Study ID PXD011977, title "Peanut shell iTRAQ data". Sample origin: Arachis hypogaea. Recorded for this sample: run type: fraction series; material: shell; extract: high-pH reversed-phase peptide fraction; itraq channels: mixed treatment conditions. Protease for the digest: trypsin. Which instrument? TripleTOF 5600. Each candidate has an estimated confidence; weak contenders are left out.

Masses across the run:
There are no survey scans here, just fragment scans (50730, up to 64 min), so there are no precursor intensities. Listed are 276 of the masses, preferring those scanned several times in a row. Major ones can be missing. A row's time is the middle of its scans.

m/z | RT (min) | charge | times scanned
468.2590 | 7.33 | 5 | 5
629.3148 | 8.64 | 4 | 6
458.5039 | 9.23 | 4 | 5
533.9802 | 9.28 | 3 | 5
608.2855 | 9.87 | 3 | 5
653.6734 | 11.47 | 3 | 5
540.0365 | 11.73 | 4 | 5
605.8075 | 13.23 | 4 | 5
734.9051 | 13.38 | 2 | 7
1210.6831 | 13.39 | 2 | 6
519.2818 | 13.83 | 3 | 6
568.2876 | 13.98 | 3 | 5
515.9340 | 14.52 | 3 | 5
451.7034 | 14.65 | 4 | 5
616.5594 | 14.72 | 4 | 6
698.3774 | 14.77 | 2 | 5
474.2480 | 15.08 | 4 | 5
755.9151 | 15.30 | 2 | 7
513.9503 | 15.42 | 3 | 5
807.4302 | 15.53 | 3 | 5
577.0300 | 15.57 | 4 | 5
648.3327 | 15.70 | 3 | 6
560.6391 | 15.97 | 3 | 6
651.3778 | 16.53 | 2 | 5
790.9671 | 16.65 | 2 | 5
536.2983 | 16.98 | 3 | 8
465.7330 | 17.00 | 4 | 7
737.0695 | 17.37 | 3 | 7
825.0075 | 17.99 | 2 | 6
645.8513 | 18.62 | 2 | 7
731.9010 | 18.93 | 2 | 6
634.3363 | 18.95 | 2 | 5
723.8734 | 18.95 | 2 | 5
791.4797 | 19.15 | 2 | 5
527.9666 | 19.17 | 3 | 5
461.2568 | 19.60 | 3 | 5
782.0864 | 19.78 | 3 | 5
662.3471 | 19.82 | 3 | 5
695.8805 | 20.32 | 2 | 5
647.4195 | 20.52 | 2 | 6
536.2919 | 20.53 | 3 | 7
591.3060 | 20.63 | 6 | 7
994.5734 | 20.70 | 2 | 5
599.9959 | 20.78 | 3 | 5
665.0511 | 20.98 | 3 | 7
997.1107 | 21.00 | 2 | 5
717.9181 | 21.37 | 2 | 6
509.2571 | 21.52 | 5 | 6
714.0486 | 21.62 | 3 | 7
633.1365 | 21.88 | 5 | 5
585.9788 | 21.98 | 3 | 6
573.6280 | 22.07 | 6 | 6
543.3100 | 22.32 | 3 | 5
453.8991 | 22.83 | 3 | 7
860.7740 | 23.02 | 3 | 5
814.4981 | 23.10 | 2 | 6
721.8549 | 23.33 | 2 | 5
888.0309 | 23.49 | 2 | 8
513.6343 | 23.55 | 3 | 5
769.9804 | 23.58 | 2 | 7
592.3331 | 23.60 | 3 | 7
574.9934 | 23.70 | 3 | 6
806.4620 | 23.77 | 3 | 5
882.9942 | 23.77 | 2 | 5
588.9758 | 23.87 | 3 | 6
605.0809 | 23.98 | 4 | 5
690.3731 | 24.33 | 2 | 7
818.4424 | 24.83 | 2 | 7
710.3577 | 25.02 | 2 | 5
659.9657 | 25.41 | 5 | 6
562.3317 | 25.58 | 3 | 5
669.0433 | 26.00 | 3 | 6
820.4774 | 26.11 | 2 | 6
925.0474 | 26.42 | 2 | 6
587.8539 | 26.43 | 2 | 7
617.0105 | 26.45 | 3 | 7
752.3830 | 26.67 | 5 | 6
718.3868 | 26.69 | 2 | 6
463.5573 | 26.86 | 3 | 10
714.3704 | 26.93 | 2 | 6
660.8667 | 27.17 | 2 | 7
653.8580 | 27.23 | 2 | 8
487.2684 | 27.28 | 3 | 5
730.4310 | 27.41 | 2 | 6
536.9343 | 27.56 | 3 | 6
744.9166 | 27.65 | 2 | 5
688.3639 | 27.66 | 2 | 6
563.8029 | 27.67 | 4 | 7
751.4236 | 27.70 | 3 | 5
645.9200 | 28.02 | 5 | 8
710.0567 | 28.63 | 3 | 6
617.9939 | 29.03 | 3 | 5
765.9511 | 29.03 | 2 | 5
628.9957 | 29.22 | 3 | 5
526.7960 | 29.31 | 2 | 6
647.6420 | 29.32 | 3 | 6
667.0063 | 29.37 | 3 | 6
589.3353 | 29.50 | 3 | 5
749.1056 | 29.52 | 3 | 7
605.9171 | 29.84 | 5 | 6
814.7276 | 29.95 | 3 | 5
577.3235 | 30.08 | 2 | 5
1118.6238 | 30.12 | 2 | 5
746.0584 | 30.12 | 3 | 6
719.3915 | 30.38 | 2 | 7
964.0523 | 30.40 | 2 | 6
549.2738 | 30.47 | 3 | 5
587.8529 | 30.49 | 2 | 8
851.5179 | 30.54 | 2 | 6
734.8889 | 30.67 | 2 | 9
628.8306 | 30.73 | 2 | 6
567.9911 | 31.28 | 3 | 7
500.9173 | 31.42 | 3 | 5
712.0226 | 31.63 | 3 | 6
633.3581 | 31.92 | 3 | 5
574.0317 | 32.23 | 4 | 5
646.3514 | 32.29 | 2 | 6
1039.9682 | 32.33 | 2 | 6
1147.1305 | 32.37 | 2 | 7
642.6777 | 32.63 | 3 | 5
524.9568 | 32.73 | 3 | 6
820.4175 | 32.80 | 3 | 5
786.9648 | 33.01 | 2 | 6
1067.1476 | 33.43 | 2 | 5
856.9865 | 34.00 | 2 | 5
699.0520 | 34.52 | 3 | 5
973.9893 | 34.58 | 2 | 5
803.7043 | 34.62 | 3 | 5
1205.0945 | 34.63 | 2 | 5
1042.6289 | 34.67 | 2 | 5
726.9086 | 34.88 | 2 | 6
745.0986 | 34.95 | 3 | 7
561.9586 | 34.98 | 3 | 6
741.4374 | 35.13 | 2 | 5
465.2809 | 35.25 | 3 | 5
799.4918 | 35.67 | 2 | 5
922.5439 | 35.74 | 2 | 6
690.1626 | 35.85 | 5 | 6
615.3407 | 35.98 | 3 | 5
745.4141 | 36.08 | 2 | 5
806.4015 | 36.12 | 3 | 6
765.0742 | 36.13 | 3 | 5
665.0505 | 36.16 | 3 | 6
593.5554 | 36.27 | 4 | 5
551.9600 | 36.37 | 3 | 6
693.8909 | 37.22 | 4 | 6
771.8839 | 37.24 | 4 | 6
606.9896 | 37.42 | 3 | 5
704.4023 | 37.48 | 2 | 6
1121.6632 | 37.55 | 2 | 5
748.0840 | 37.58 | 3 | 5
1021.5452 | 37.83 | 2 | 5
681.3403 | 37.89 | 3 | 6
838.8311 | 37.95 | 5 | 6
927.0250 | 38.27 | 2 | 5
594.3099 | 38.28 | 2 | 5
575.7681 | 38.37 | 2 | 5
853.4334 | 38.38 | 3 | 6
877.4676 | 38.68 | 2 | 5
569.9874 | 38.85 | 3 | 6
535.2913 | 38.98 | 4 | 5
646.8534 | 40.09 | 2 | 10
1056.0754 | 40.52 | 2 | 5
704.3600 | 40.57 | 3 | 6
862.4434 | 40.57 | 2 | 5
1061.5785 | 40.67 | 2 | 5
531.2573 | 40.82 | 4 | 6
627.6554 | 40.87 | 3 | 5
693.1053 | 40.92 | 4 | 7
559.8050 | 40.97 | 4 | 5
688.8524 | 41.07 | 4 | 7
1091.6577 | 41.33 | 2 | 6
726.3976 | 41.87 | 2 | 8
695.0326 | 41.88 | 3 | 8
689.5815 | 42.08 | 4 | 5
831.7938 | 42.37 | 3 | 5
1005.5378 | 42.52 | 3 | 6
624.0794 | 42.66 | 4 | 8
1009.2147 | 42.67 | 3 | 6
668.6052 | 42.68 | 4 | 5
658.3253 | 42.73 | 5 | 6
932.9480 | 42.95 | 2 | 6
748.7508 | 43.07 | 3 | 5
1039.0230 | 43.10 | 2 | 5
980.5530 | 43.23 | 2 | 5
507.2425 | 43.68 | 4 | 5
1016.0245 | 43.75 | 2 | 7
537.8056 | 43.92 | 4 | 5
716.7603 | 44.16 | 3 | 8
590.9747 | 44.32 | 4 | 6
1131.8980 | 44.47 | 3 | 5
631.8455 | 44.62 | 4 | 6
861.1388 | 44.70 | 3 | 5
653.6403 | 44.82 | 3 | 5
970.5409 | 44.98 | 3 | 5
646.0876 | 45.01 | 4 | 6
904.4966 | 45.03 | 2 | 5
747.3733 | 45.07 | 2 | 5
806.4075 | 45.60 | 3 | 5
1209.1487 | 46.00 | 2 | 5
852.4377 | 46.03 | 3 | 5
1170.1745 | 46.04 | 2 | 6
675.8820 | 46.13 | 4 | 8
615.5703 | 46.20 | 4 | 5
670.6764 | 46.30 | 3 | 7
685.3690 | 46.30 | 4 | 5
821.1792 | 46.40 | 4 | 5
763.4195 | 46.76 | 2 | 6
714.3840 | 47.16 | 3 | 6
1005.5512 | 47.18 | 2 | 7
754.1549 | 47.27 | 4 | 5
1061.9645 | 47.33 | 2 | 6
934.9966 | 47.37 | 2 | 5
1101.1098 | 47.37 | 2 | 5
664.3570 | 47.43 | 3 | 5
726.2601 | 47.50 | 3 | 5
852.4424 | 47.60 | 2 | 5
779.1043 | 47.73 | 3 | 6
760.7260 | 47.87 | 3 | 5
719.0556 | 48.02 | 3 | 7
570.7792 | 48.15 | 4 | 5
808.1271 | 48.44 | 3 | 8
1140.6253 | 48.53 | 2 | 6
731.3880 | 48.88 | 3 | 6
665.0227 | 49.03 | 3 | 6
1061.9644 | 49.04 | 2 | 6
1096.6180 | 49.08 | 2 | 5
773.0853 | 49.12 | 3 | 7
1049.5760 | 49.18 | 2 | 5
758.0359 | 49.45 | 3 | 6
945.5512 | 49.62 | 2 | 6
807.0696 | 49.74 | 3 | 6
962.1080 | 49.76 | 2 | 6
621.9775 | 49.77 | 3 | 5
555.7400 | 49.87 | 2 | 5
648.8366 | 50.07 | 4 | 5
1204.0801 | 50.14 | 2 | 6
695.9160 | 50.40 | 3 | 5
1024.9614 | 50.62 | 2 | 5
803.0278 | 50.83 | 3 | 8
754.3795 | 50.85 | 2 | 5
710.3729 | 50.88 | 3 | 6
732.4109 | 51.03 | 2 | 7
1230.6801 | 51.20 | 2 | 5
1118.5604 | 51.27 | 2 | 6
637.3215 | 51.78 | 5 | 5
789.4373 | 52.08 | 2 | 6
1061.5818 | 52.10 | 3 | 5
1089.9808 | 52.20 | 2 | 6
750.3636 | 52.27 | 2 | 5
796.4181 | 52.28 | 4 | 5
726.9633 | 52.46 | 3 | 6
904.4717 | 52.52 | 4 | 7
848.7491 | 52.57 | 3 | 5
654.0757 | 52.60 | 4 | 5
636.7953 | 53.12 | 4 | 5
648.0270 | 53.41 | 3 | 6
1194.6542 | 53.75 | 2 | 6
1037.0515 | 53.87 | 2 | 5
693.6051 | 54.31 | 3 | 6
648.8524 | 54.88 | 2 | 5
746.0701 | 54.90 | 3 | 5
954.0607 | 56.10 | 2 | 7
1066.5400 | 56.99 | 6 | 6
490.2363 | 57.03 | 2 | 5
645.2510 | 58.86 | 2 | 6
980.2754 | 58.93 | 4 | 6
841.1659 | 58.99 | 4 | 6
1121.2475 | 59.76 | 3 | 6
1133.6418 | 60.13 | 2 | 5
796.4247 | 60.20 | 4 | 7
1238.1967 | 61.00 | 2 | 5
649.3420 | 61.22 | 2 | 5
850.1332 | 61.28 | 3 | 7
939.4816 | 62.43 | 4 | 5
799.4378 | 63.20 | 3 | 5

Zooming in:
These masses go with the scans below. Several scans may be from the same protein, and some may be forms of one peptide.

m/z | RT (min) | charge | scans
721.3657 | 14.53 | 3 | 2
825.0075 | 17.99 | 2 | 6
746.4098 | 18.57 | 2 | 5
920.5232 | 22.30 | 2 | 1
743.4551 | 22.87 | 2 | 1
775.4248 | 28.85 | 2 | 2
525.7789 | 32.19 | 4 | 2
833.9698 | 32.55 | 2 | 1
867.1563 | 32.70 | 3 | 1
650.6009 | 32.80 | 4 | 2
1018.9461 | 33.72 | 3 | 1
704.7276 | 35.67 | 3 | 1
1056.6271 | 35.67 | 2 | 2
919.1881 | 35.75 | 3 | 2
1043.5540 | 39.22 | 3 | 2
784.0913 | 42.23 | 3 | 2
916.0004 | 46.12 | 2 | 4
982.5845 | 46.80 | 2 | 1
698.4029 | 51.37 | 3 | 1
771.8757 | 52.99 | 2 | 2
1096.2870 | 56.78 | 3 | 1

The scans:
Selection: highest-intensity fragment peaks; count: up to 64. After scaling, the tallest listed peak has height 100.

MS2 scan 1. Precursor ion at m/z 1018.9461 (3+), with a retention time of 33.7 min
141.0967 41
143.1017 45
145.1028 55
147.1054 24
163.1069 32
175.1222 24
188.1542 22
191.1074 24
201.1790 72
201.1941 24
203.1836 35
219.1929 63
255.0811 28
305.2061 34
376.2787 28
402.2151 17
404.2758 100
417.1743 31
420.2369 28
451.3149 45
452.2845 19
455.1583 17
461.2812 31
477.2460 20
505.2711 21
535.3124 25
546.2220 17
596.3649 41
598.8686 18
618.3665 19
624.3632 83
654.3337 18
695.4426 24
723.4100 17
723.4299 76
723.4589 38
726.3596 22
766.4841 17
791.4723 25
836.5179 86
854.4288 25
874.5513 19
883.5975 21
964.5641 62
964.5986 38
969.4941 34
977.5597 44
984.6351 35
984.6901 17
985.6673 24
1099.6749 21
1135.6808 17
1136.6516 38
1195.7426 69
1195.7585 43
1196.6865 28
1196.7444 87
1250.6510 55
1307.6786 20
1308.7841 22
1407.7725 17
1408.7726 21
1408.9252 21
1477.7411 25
Sequence: (itraq8)-VGYVIQGNN(deam)GVAGIVLPNTK(itraq8)K(itraq8) (confidence 85%)
Fragment ions:
404.2758	b1
836.5179	b5
624.3632	b3
723.4299	b4
964.5641	b6
1250.6510	b9
451.3149	y1
1195.7585	y5
596.3649	a3
376.2787	a1
695.4426	y7-H2O++
883.5975	y2
1307.6786	b10
874.5513	y11++

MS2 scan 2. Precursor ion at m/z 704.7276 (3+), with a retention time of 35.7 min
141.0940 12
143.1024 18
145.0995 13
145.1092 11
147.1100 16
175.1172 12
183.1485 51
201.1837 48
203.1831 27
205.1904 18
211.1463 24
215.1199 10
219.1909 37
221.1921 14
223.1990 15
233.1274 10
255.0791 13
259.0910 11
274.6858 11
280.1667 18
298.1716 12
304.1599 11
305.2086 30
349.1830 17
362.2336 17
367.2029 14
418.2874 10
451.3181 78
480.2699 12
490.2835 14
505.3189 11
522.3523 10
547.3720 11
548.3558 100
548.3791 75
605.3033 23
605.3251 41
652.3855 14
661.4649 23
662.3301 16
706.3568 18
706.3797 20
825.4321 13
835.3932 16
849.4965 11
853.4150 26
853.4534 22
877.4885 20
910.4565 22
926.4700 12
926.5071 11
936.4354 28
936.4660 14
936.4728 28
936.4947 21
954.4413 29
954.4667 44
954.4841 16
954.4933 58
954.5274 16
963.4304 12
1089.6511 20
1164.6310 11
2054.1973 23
Sequence: (itraq8)-GQDTFTPISSILPK(itraq8) (confidence 99%)
Fragment ions:
451.3181	y1
548.3791	y2
605.3251	b3
936.4728	b6-H2O
661.4649	y3
706.3568	b4
362.2336	b1
954.4841	b6
490.2835	b2
274.6858	y2++
1164.6310	b8
522.3523	y7-H2O++

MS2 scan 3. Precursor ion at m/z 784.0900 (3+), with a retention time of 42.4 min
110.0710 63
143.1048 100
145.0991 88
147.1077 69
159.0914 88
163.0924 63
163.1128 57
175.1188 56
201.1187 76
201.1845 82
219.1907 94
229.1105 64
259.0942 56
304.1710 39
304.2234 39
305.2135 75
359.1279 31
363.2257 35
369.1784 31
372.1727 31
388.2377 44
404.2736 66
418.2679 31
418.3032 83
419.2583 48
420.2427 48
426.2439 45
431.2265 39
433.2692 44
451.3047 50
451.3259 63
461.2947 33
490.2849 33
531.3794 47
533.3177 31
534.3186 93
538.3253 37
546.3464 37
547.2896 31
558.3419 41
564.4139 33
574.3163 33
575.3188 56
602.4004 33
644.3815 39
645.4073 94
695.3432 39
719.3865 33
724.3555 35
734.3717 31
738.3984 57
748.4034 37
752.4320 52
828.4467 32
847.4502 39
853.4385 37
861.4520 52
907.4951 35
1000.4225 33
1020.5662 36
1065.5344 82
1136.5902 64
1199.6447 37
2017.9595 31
Sequence: (itraq8)-IGAVHSVVFAGFSAESLAQR (confidence 90%)
Fragment ions:
418.3032	b1
1065.5344	y10
305.2135	cleaved tag
1136.5902	y11
110.0710	imm H
175.1188	y1
861.4520	y8
431.2265	y8++
853.4385	y16++
546.3464	b3

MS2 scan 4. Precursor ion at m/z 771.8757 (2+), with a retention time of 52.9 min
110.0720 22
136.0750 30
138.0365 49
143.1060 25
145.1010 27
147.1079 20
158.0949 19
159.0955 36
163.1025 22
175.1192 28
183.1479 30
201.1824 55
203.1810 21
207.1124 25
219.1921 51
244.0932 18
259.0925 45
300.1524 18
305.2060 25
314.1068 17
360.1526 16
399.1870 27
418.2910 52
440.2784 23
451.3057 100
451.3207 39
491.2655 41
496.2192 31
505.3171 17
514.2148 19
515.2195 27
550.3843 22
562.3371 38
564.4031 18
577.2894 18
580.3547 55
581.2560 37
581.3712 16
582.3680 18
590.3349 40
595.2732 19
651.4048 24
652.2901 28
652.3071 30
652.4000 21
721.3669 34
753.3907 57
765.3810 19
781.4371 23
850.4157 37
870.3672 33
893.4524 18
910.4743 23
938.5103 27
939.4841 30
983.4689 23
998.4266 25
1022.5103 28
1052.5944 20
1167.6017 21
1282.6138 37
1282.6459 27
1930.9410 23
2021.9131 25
Sequence: ADGM(ox)IAHLASLASNR (confidence 20%); (itraq8)-IYGDWIDDIE (confidence 15%)
Fragment ions for the first candidate:
175.1192	y1
1282.6459	y12-NH3
983.4689	b10
110.0720	imm H
1167.6017	b12
158.0949	y1-NH3
244.0932	b3

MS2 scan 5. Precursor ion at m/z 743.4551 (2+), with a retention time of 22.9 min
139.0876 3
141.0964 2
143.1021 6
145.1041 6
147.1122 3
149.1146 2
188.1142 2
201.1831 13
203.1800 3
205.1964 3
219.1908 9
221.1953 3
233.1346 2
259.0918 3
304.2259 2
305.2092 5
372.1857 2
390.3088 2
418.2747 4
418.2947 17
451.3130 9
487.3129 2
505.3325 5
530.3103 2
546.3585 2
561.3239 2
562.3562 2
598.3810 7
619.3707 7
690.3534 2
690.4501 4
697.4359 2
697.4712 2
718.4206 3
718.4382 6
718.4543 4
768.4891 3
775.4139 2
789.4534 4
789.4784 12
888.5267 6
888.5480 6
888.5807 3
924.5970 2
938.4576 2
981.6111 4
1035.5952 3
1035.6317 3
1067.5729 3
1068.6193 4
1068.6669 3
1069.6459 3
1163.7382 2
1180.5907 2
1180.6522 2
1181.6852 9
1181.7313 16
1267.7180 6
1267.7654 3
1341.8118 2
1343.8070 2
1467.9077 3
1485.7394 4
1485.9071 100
Sequence: (itraq8)-LSGGVAVFK(itraq8) (confidence 99%)
Fragment ions:
418.2947	b1
789.4784	b6
451.3130	y1
598.3810	y2
619.3707	b4
718.4382	b5
888.5480	b7
505.3325	b2
1068.6193	y8
690.4501	a5
981.6111	y7
768.4891	y4
1035.6317	b8
562.3562	b3
390.3088	a1
924.5970	y6
487.3129	b2-H2O

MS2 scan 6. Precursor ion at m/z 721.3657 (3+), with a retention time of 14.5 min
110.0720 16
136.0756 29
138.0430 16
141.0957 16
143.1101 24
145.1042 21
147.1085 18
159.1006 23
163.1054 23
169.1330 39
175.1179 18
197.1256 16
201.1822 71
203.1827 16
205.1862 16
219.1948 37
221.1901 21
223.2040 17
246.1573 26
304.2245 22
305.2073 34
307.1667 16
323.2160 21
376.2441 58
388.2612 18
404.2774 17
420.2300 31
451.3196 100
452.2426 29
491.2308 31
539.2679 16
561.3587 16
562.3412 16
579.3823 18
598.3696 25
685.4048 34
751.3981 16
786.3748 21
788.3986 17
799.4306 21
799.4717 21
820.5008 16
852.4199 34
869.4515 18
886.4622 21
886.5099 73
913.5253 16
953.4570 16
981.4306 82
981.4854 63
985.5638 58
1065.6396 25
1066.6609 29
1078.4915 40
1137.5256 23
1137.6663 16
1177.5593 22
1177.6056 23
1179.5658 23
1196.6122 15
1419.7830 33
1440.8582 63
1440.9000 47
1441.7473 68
Sequence: (itraq8)-M(ox)SPTDEPVVSNSFK(itraq8) (confidence 99%)
Fragment ions:
451.3196	y1
981.4306	b6
886.5099	y5
985.5638	y6
1078.4915	b7
852.4199	b5
452.2426	b1
1177.5593	b8
799.4717	y4
869.4515	y5-NH3
953.4570	a6

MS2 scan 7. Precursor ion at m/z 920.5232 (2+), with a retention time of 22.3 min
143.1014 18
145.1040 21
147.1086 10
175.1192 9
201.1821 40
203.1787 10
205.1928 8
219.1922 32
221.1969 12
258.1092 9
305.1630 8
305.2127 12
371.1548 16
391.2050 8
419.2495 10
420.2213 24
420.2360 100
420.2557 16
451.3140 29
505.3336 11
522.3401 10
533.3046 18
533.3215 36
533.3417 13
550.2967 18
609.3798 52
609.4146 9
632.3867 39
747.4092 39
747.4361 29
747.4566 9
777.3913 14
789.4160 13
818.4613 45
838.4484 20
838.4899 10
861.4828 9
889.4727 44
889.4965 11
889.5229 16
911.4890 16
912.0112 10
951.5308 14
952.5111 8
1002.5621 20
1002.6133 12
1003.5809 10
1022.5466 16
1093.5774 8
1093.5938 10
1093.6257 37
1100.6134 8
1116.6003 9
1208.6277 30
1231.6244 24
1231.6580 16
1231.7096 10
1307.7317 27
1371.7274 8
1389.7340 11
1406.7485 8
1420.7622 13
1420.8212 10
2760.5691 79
Sequence: (itraq8)-DIVDAAINDSAK(itraq8) (confidence 99%)
Fragment ions:
420.2360	b1
609.3798	y3
818.4613	b5
747.4092	b4
632.3867	b3
1093.6257	y8
533.3215	b2
1208.6277	y9
451.3140	y1
1307.7317	y10
1002.5621	b7
838.4484	y5
911.4890	precursor-H2O++
1231.6580	b9
951.5308	y6
305.2127	cleaved tag
889.4965	b6
505.3336	a2
1389.7340	b11
1420.8212	y11
912.0112	precursor-NH3++
1116.6003	b8
1371.7274	b11-H2O

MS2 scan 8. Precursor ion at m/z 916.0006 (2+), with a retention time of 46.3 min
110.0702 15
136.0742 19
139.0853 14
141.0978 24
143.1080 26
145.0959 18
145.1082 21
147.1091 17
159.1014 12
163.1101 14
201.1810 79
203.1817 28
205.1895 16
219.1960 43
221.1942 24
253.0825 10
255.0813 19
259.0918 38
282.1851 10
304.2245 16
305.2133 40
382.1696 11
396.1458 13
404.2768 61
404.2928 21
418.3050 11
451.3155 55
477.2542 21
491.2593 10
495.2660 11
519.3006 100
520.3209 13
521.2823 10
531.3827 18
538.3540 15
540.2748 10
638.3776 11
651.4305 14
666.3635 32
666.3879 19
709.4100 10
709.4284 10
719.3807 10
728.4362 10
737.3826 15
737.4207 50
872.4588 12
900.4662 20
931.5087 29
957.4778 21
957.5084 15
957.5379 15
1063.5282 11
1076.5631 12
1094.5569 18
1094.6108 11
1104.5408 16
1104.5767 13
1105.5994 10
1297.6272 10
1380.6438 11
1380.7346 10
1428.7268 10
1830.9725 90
Sequence: (itraq8)-VDFAYGFFEK(itraq8) (confidence 99%)
Fragment ions:
519.3006	b2
1830.9725	precursor
404.2768	b1
451.3155	y1
737.4207	b4
305.2133	cleaved tag
931.5087	y5
900.4662	b5
666.3879	b3
136.0742	imm Y
1094.5569	y6
957.5084	b6
1104.5767	b7
1076.5631	y6-H2O
1380.6438	b9
638.3776	a3
709.4100	y3-H2O

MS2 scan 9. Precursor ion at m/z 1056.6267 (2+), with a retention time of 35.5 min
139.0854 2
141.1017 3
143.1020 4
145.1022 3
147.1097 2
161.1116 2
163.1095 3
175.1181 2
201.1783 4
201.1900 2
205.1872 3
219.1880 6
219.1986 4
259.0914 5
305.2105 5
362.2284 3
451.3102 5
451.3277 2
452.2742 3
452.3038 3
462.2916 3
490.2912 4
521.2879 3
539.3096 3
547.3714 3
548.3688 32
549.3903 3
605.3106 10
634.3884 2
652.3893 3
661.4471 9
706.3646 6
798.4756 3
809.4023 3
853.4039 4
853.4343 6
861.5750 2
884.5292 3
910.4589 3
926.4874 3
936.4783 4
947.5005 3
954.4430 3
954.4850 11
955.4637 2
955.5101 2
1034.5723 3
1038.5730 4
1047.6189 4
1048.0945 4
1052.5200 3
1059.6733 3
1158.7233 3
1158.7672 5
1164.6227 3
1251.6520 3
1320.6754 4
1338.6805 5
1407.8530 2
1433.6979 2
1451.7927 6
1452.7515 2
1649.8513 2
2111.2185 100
The same neutral mass as scan 2, at another charge and at about the same time. Shared peaks include that scan's b1, b2, b3, b4, b6, b8, y1 and y2.
Sequence: (itraq8)-GQDTFTPISSILPK(itraq8) (confidence 99%)
Fragment ions:
548.3688	y2
954.4850	b6
605.3106	b3
661.4471	y3
853.4343	b5
1451.7927	b11
706.3646	b4
451.3102	y1
1338.6805	b10
305.2105	cleaved tag
936.4783	b6-H2O
490.2912	b2
1048.0945	precursor-NH3++
1320.6754	b10-H2O
1047.6189	precursor-H2O++
926.4874	a6
1158.7233	y8
1251.6520	b9
462.2916	a2
362.2284	b1
1164.6227	b8
861.5750	y5

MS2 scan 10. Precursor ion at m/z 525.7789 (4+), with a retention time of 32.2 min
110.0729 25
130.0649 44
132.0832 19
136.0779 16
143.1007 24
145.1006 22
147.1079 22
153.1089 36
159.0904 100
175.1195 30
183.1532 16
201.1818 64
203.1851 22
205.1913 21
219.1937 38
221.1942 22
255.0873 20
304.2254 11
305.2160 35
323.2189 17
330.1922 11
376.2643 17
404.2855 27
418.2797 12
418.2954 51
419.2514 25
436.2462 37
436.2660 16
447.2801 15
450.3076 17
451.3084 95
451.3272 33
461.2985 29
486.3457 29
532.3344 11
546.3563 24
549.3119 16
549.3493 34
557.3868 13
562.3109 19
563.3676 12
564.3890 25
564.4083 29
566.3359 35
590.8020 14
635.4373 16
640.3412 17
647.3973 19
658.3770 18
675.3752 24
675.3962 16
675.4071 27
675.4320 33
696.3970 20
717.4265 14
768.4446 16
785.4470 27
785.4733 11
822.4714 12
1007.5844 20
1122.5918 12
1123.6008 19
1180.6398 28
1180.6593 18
Sequence: (itraq8)-QEFIDIVETVYRGAR (confidence 20%); (itraq8)-AADLGTWQEMEIK(itraq8) (confidence 5%)
Fragment ions for the first candidate:
175.1195	y1
696.3970	y12++
562.3109	b2
136.0779	imm Y
822.4714	b4

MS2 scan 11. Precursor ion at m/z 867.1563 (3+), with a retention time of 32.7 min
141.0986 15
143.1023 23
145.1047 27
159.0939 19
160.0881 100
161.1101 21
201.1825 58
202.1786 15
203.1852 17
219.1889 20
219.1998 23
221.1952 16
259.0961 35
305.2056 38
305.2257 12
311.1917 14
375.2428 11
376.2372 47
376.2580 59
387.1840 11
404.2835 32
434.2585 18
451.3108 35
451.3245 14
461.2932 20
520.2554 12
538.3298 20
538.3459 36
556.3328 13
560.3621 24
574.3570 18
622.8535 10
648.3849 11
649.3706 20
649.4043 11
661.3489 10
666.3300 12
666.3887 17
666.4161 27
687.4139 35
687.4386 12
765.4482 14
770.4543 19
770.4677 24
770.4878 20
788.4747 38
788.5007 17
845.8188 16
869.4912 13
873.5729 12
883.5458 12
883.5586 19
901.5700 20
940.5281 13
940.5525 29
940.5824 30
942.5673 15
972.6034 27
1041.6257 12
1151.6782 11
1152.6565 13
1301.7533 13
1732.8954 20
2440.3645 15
Sequence: (itraq8)-APTLTIASNAGFDGTLVQSK(itraq8) (confidence 99%)
Fragment ions:
376.2580	b1
788.4747	b5
538.3459	y2
666.4161	y3
972.6034	b7
770.4677	b5-H2O
901.5700	b6
649.3706	y3-NH3
883.5586	b6-H2O
574.3570	b3
451.3245	y1
556.3328	b3-H2O
1301.7533	b11
873.5729	a6
687.4386	b4
1041.6257	b8-H2O
1151.6782	y8

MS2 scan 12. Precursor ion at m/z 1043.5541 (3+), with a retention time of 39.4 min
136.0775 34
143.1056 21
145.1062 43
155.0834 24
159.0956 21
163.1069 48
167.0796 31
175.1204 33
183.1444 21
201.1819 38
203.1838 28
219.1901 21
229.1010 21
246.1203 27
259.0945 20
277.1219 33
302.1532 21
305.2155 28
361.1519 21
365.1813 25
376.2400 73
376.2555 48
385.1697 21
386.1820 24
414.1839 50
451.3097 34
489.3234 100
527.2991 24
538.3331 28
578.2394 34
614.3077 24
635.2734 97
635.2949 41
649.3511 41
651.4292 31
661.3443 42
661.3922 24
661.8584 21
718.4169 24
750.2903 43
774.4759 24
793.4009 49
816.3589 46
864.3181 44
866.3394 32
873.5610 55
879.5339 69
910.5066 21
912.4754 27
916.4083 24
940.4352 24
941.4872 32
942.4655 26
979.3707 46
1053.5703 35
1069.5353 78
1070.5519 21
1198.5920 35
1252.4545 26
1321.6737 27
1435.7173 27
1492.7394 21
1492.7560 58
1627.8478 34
Sequence: (itraq8)-RAEIVFEGDGGGYYAWSSPMLSK(itraq8) (confidence 65%)
Fragment ions:
879.5339	y5
1492.7560	b12
873.5610	b5
661.3443	b9++
136.0775	imm Y
451.3097	y1
651.4292	y3
661.3922	b3
527.2991	y7++
774.4759	b4

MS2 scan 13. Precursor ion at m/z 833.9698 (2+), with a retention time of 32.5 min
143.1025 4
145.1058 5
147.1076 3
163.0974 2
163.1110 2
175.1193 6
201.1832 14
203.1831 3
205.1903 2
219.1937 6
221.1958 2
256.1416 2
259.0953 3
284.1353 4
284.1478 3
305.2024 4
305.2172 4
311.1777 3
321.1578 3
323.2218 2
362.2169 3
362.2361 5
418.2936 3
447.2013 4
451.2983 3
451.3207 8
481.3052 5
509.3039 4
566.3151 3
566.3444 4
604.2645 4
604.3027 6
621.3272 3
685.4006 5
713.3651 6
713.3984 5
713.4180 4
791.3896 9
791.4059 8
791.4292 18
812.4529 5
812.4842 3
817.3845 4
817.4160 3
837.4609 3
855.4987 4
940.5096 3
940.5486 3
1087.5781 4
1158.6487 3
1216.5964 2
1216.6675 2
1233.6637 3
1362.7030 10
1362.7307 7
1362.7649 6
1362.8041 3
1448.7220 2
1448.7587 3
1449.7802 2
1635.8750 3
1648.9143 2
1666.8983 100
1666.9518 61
Sequence: (itraq8)-GFGFVQFEK(itraq8) (confidence 90%)
Fragment ions:
1666.9518	precursor
451.3207	y1
362.2361	b1
685.4006	a4
481.3052	a2
812.4529	b5
713.3984	b4
509.3039	b2
855.4987	y4
1087.5781	b7
837.4609	y4-H2O
940.5096	b6
1158.6487	y7
566.3151	b3

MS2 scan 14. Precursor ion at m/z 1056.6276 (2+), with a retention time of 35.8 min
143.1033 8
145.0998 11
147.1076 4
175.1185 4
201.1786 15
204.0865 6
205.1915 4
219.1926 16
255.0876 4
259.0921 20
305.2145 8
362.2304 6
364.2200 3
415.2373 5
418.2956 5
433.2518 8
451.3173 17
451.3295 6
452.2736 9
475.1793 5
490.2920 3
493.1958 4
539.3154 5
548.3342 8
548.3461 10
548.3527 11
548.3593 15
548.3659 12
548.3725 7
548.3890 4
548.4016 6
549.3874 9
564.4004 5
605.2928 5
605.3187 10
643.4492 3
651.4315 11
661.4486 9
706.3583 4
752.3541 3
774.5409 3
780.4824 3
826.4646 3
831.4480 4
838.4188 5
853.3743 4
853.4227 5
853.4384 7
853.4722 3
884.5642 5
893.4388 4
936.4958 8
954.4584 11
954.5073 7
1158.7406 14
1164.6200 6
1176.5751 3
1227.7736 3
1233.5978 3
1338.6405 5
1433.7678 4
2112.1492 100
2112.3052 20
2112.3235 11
Same precursor as scan 9 and at about the same time. The peaks in common include scan 9's b3, b4, b5, b8, y1, y2, y3 and y8.
Sequence: (itraq8)-GQDTFTPISSILPK(itraq8) (confidence 99%)
Fragment ions:
451.3173	y1
1158.7406	y8
605.3187	b3
661.4486	y3
305.2145	cleaved tag
853.4384	b5
548.3725	y2
1164.6200	b8
362.2304	b1
706.3583	b4
1433.7678	b11-H2O
490.2920	b2
774.5409	y4

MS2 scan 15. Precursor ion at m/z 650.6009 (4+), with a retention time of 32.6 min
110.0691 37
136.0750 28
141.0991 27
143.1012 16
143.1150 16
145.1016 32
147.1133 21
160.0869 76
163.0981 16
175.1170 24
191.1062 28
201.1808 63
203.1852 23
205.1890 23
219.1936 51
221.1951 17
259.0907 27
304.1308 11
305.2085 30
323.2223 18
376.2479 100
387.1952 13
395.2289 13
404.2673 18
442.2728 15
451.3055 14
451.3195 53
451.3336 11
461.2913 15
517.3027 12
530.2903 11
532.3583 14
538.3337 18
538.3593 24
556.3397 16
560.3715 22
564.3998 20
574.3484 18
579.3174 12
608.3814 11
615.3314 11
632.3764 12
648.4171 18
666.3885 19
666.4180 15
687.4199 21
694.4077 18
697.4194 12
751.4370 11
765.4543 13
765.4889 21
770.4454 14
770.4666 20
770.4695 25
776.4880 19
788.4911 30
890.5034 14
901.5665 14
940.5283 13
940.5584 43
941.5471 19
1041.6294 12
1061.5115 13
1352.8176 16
The same neutral mass as scan 11, at another charge and at about the same time. Recurring here: scan 11's b1, b3, b5, b6, y1, y2 and y3.
Sequence: (itraq8)-APTLTIASNAGFDGTLVQSK(itraq8) (confidence 90%)
Fragment ions:
376.2479	b1
451.3195	y1
788.4911	b5
770.4695	b5-H2O
538.3593	y2
765.4889	y4
574.3484	b3
556.3397	b3-H2O
442.2728	int TLVQ
666.4180	y3
901.5665	b6
1041.6294	b8-H2O

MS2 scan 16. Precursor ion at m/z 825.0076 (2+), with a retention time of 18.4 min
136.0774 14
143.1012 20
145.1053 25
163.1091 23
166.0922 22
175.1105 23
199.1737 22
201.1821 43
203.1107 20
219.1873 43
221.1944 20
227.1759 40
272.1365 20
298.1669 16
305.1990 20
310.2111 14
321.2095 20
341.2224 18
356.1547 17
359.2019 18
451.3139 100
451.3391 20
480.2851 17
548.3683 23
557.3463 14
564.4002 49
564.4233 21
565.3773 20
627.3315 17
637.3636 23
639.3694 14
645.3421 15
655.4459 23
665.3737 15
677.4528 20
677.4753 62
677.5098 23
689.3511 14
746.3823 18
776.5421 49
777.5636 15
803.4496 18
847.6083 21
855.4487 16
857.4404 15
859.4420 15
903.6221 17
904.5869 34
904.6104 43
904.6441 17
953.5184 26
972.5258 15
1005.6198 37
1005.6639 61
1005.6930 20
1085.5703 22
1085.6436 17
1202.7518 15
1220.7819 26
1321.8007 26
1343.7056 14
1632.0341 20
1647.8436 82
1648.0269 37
Sequence: ILTTSQTGAVIIK(itraq8) (confidence 99%)
Fragment ions:
451.3139	y1
677.4753	y3
1005.6639	y7
564.4002	y2
776.5421	y4
904.6104	y6
227.1759	b2
1321.8007	y10
847.6083	y5
627.3315	b6-NH3
855.4487	b9-H2O
1202.7518	y9-H2O
972.5258	b10
310.2111	b3-H2O

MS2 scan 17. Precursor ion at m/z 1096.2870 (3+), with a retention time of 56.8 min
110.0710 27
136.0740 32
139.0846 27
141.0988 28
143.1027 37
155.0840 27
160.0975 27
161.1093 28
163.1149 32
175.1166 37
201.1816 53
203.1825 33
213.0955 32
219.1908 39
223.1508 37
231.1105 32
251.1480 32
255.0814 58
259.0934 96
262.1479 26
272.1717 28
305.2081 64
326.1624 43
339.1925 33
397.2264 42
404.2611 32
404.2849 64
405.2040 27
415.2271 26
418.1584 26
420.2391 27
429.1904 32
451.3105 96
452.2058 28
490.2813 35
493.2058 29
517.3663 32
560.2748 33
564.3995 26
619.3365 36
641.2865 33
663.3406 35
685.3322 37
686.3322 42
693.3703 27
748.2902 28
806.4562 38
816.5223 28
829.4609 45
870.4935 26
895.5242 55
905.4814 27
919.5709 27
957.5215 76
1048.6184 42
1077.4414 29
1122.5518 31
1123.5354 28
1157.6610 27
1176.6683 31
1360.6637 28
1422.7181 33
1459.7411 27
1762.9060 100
Sequence: (itraq8)-VTGMLLEMDQPEVLHLIESPDALK(itraq8) (confidence 65%)
Fragment ions:
451.3105	y1
404.2849	b1
1048.6184	b7
1422.7181	b10
1176.6683	y8
110.0710	imm H
919.5709	b6
564.3995	y2

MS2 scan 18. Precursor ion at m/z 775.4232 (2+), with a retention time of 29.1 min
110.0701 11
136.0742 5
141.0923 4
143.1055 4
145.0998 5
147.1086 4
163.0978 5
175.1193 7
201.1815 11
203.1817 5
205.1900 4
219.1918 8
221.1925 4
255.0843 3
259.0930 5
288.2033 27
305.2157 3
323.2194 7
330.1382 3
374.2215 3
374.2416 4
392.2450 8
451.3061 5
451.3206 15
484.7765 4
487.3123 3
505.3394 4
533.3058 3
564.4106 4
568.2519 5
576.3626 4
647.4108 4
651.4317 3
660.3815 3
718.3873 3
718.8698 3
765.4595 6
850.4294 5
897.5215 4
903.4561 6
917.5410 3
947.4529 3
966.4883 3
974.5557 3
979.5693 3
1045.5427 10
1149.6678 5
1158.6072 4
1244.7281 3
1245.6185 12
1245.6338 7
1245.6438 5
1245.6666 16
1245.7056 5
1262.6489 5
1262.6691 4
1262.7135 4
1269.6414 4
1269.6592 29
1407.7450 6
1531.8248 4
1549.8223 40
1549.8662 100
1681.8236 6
Sequence: (itraq8)-SIAAGVNVMDLR (confidence 99%)
Fragment ions:
1549.8662	precursor
288.2033	y2
1045.5427	y10
392.2450	b1
175.1193	y1
903.4561	y8
1245.6438	b10-NH3
647.4108	b4
576.3626	b3
1262.6691	b10
1158.6072	y11
487.3123	b2-H2O
917.5410	b7

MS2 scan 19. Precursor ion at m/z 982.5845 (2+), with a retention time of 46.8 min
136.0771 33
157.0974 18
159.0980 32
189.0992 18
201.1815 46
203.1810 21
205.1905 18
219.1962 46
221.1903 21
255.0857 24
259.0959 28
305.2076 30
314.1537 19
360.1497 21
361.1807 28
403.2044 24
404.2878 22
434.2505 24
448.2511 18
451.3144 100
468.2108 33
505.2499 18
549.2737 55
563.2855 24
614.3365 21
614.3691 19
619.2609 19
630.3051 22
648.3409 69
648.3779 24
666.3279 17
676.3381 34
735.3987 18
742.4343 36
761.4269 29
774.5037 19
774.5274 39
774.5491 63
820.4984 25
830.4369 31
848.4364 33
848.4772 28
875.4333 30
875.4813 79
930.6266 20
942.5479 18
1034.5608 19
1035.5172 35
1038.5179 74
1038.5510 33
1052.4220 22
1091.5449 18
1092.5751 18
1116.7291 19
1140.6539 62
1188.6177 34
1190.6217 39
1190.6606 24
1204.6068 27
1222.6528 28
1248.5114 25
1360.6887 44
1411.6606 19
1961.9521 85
Sequence: (itraq8)-EDVSIWGVPLLK(itraq8) (confidence 98%)
Fragment ions:
451.3144	y1
648.3409	b3
774.5491	y4
549.2737	b2
1190.6217	b8
830.4369	b5-H2O
848.4772	b5
434.2505	b1
930.6266	y6
1034.5608	b6
1116.7291	y7
1091.5449	b7

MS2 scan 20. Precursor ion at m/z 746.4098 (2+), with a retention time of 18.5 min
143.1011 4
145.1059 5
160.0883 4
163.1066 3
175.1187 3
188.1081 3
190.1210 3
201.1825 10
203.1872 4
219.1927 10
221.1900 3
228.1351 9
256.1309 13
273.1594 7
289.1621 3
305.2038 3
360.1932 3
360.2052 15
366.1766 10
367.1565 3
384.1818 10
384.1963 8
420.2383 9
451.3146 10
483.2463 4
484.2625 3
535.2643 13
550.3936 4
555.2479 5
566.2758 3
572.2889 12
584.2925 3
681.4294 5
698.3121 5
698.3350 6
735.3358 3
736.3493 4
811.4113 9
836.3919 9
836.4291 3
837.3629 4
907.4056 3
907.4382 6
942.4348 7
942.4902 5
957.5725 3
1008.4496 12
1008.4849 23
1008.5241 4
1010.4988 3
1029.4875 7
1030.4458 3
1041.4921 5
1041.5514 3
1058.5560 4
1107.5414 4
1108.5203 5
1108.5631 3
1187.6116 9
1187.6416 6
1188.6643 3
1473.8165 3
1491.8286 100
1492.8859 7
Sequence: (itraq8)-DDYLMVK(itraq8) (confidence 90%)
Fragment ions:
1491.8286	precursor
535.2643	b2
451.3146	y1
420.2383	b1
811.4113	b4
698.3350	b3
681.4294	y3
550.3936	y2
957.5725	y5

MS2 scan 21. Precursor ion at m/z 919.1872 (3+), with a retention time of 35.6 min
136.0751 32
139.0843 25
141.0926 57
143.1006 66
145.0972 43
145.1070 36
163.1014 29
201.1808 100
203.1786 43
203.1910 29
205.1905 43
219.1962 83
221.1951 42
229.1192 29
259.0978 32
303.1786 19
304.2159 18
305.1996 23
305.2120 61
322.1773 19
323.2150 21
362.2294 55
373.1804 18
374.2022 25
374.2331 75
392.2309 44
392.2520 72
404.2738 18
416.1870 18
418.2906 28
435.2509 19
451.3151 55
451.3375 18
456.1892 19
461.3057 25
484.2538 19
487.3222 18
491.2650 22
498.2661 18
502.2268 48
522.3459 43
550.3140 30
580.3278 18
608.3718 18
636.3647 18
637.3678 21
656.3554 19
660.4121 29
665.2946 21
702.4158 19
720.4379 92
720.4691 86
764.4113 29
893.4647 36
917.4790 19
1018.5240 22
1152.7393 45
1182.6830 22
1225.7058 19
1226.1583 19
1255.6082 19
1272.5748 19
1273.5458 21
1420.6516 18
Sequence: (itraq8)-SPFQEYTDFLAK(itraq8)PTAK(itraq8) (confidence 99%)
Fragment ions:
720.4691	y4
392.2520	b1
305.2120	cleaved tag
451.3151	y1
502.2268	int PFQE
1152.7393	y5
522.3459	y2
893.4647	b5
136.0751	imm Y
764.4113	b4
461.3057	a2
665.2946	int PFQEY
608.3718	a3
636.3647	b3

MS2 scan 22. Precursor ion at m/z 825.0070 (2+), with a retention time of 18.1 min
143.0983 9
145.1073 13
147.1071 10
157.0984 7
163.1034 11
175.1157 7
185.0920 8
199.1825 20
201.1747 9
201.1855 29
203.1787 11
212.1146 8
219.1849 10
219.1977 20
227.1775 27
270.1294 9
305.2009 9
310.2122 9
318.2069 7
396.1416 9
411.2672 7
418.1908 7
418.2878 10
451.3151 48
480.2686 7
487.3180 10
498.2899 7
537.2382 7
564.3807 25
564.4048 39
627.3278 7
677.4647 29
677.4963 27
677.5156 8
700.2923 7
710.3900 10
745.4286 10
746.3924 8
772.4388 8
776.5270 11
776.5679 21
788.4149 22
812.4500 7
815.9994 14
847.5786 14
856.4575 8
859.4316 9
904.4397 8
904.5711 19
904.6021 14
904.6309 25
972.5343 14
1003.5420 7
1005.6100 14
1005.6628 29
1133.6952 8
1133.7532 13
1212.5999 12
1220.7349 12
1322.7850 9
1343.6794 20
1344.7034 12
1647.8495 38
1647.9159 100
Same precursor as scan 16 and at about the same time. Shared peaks include scan 16's b2, b10, y1, y2, y6 and y7.
Sequence: ILTTSQTGAVIIK(itraq8) (confidence 99%)
Fragment ions:
451.3151	y1
564.4048	y2
1005.6628	y7
677.4963	y3
227.1775	b2
776.5679	y4
199.1825	a2
972.5343	b10
847.5786	y5
904.6021	y6
815.9994	precursor-H2O++
1220.7349	y9
310.2122	b3-H2O
856.4575	b9-NH3
498.2899	b5-H2O
418.1908	int TTSQ
627.3278	b6-NH3
411.2672	b4-H2O

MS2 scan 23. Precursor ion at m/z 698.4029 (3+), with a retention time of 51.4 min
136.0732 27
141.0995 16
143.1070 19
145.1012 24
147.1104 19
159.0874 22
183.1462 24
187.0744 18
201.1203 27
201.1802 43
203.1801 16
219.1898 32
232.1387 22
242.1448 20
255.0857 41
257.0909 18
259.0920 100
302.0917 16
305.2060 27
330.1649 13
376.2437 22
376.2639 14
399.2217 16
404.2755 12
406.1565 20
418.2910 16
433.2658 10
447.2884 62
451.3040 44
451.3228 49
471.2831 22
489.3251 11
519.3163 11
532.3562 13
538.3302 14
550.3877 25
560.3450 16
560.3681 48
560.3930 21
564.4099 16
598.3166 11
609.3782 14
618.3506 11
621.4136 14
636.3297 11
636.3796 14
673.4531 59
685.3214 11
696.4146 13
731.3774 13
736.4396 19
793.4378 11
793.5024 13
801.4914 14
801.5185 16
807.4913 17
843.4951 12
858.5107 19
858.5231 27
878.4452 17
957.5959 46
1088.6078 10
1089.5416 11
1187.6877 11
Sequence: (itraq8)-AAILQGVTEVADAVK(itraq8) (confidence 99%)
Fragment ions:
447.2884	b2
673.4531	b4
451.3228	y1
560.3681	b3
957.5959	b7
858.5231	b6
550.3877	y2
376.2437	b1
736.4396	y4
807.4913	y5
801.5185	b5
621.4136	y3
330.1649	int VTE
1187.6877	b9
618.3506	y9++

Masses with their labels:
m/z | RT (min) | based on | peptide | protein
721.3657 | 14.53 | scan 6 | (itraq8)-M(ox)SPTDEPVVSNSFK(itraq8) | CRAL-TRIO domain-containing protein (A0A445A6E5)
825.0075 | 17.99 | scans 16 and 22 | ILTTSQTGAVIIK(itraq8) | Cupin type-1 domain-containing protein (A0A445DN63)
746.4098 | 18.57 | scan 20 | (itraq8)-DDYLMVK(itraq8) | 60S ribosomal protein (A0A444XTM3)
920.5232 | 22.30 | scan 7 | (itraq8)-DIVDAAINDSAK(itraq8) | acetate--CoA ligase (A0A445CT72)
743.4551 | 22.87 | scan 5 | (itraq8)-LSGGVAVFK(itraq8) | Chaperonin CPN60-like 2 (A0A444XD96)
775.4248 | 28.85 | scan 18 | (itraq8)-SIAAGVNVMDLR | Chaperonin CPN60-like 2 (A0A444XD96)
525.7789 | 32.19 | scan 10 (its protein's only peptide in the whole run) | (itraq8)-QEFIDIVETVYRGAR (only a guess) | Thioredoxin-like protein YLS8 (A0A445A7S7), if the peptide is right (rests on one peptide)
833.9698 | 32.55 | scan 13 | (itraq8)-GFGFVQFEK(itraq8) | Polyadenylate-binding protein (A0A445BS64)
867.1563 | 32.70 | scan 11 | (itraq8)-APTLTIASNAGFDGTLVQSK(itraq8) | Chaperonin CPN60-like 2 (A0A444XD96)
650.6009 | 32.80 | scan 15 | (itraq8)-APTLTIASNAGFDGTLVQSK(itraq8) | Chaperonin CPN60-like 2 (A0A444XD96)
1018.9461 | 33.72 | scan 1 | (itraq8)-VGYVIQGNN(deam)GVAGIVLPNTK(itraq8)K(itraq8) | Cupin type-1 domain-containing protein (A0A445DN63)
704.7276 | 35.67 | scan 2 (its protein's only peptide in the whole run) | (itraq8)-GQDTFTPISSILPK(itraq8) | Isomerase-like protein (Q45W70) (rests on one peptide)
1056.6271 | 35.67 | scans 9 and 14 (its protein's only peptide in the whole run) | (itraq8)-GQDTFTPISSILPK(itraq8) | Isomerase-like protein (Q45W70) (rests on one peptide)
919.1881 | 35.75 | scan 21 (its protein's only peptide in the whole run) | (itraq8)-SPFQEYTDFLAK(itraq8)PTAK(itraq8) | Small ribosomal subunit protein uS5 (A0A444ZUC4) (rests on one peptide)
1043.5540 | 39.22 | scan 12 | (itraq8)-RAEIVFEGDGGGYYAWSSPMLSK(itraq8) (uncertain) | a variant or close relative of Cupin type-1 domain-containing protein (A0A445DN63), if the peptide is right
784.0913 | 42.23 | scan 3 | (itraq8)-IGAVHSVVFAGFSAESLAQR | acetate--CoA ligase (A0A445CT72)
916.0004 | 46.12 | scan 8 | (itraq8)-VDFAYGFFEK(itraq8) | 60S ribosomal protein (A0A444XTM3)
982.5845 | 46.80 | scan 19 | (itraq8)-EDVSIWGVPLLK(itraq8) | CRAL-TRIO domain-containing protein (A0A445A6E5)
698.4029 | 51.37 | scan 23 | (itraq8)-AAILQGVTEVADAVK(itraq8) | Chaperonin CPN60-like 2 (A0A444XD96)
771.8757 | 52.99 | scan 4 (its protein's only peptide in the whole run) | ADGM(ox)IAHLASLASNR (only a guess) | Magnesium-protoporphyrin IX methyltransferase C-terminal domain-containing protein (A0A445DTE2), if the peptide is right (rests on one peptide)
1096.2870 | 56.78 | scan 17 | (itraq8)-VTGMLLEMDQPEVLHLIESPDALK(itraq8) (uncertain) | Polyadenylate-binding protein (A0A445BS64), if the peptide is right

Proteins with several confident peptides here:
- Scans 1, 16 and 22: 2 peptides of Cupin type-1 domain-containing protein (Ahy_A03g010686, A0A445DN63). These scans cover residues 116-136 and 216-228 of its 416 residues. Scan 12 may belong here too.
- Scans 3 and 7: 2 peptides of acetate--CoA ligase (Ahy_A06g029363, A0A445CT72). These scans cover residues 281-300 and 326-337 of its 903 residues.
- Scans 5, 11, 15, 18 and 23: 4 peptides of Chaperonin CPN60-like 2 (Ahy_B09g095227, A0A444XD96). These scans cover residues 44-58, 136-147, 402-410 and 479-498 of its 574 residues.
- Scans 6 and 19: 2 peptides of CRAL-TRIO domain-containing protein (Ahy_B03g067310, A0A445A6E5). These scans cover residues 143-154 and 442-455 of its 487 residues.
- Scans 8 and 20: 2 peptides of 60S ribosomal protein (Ahy_B09g099332, A0A444XTM3). These scans cover residues 195-204 and 323-329 of its 389 residues.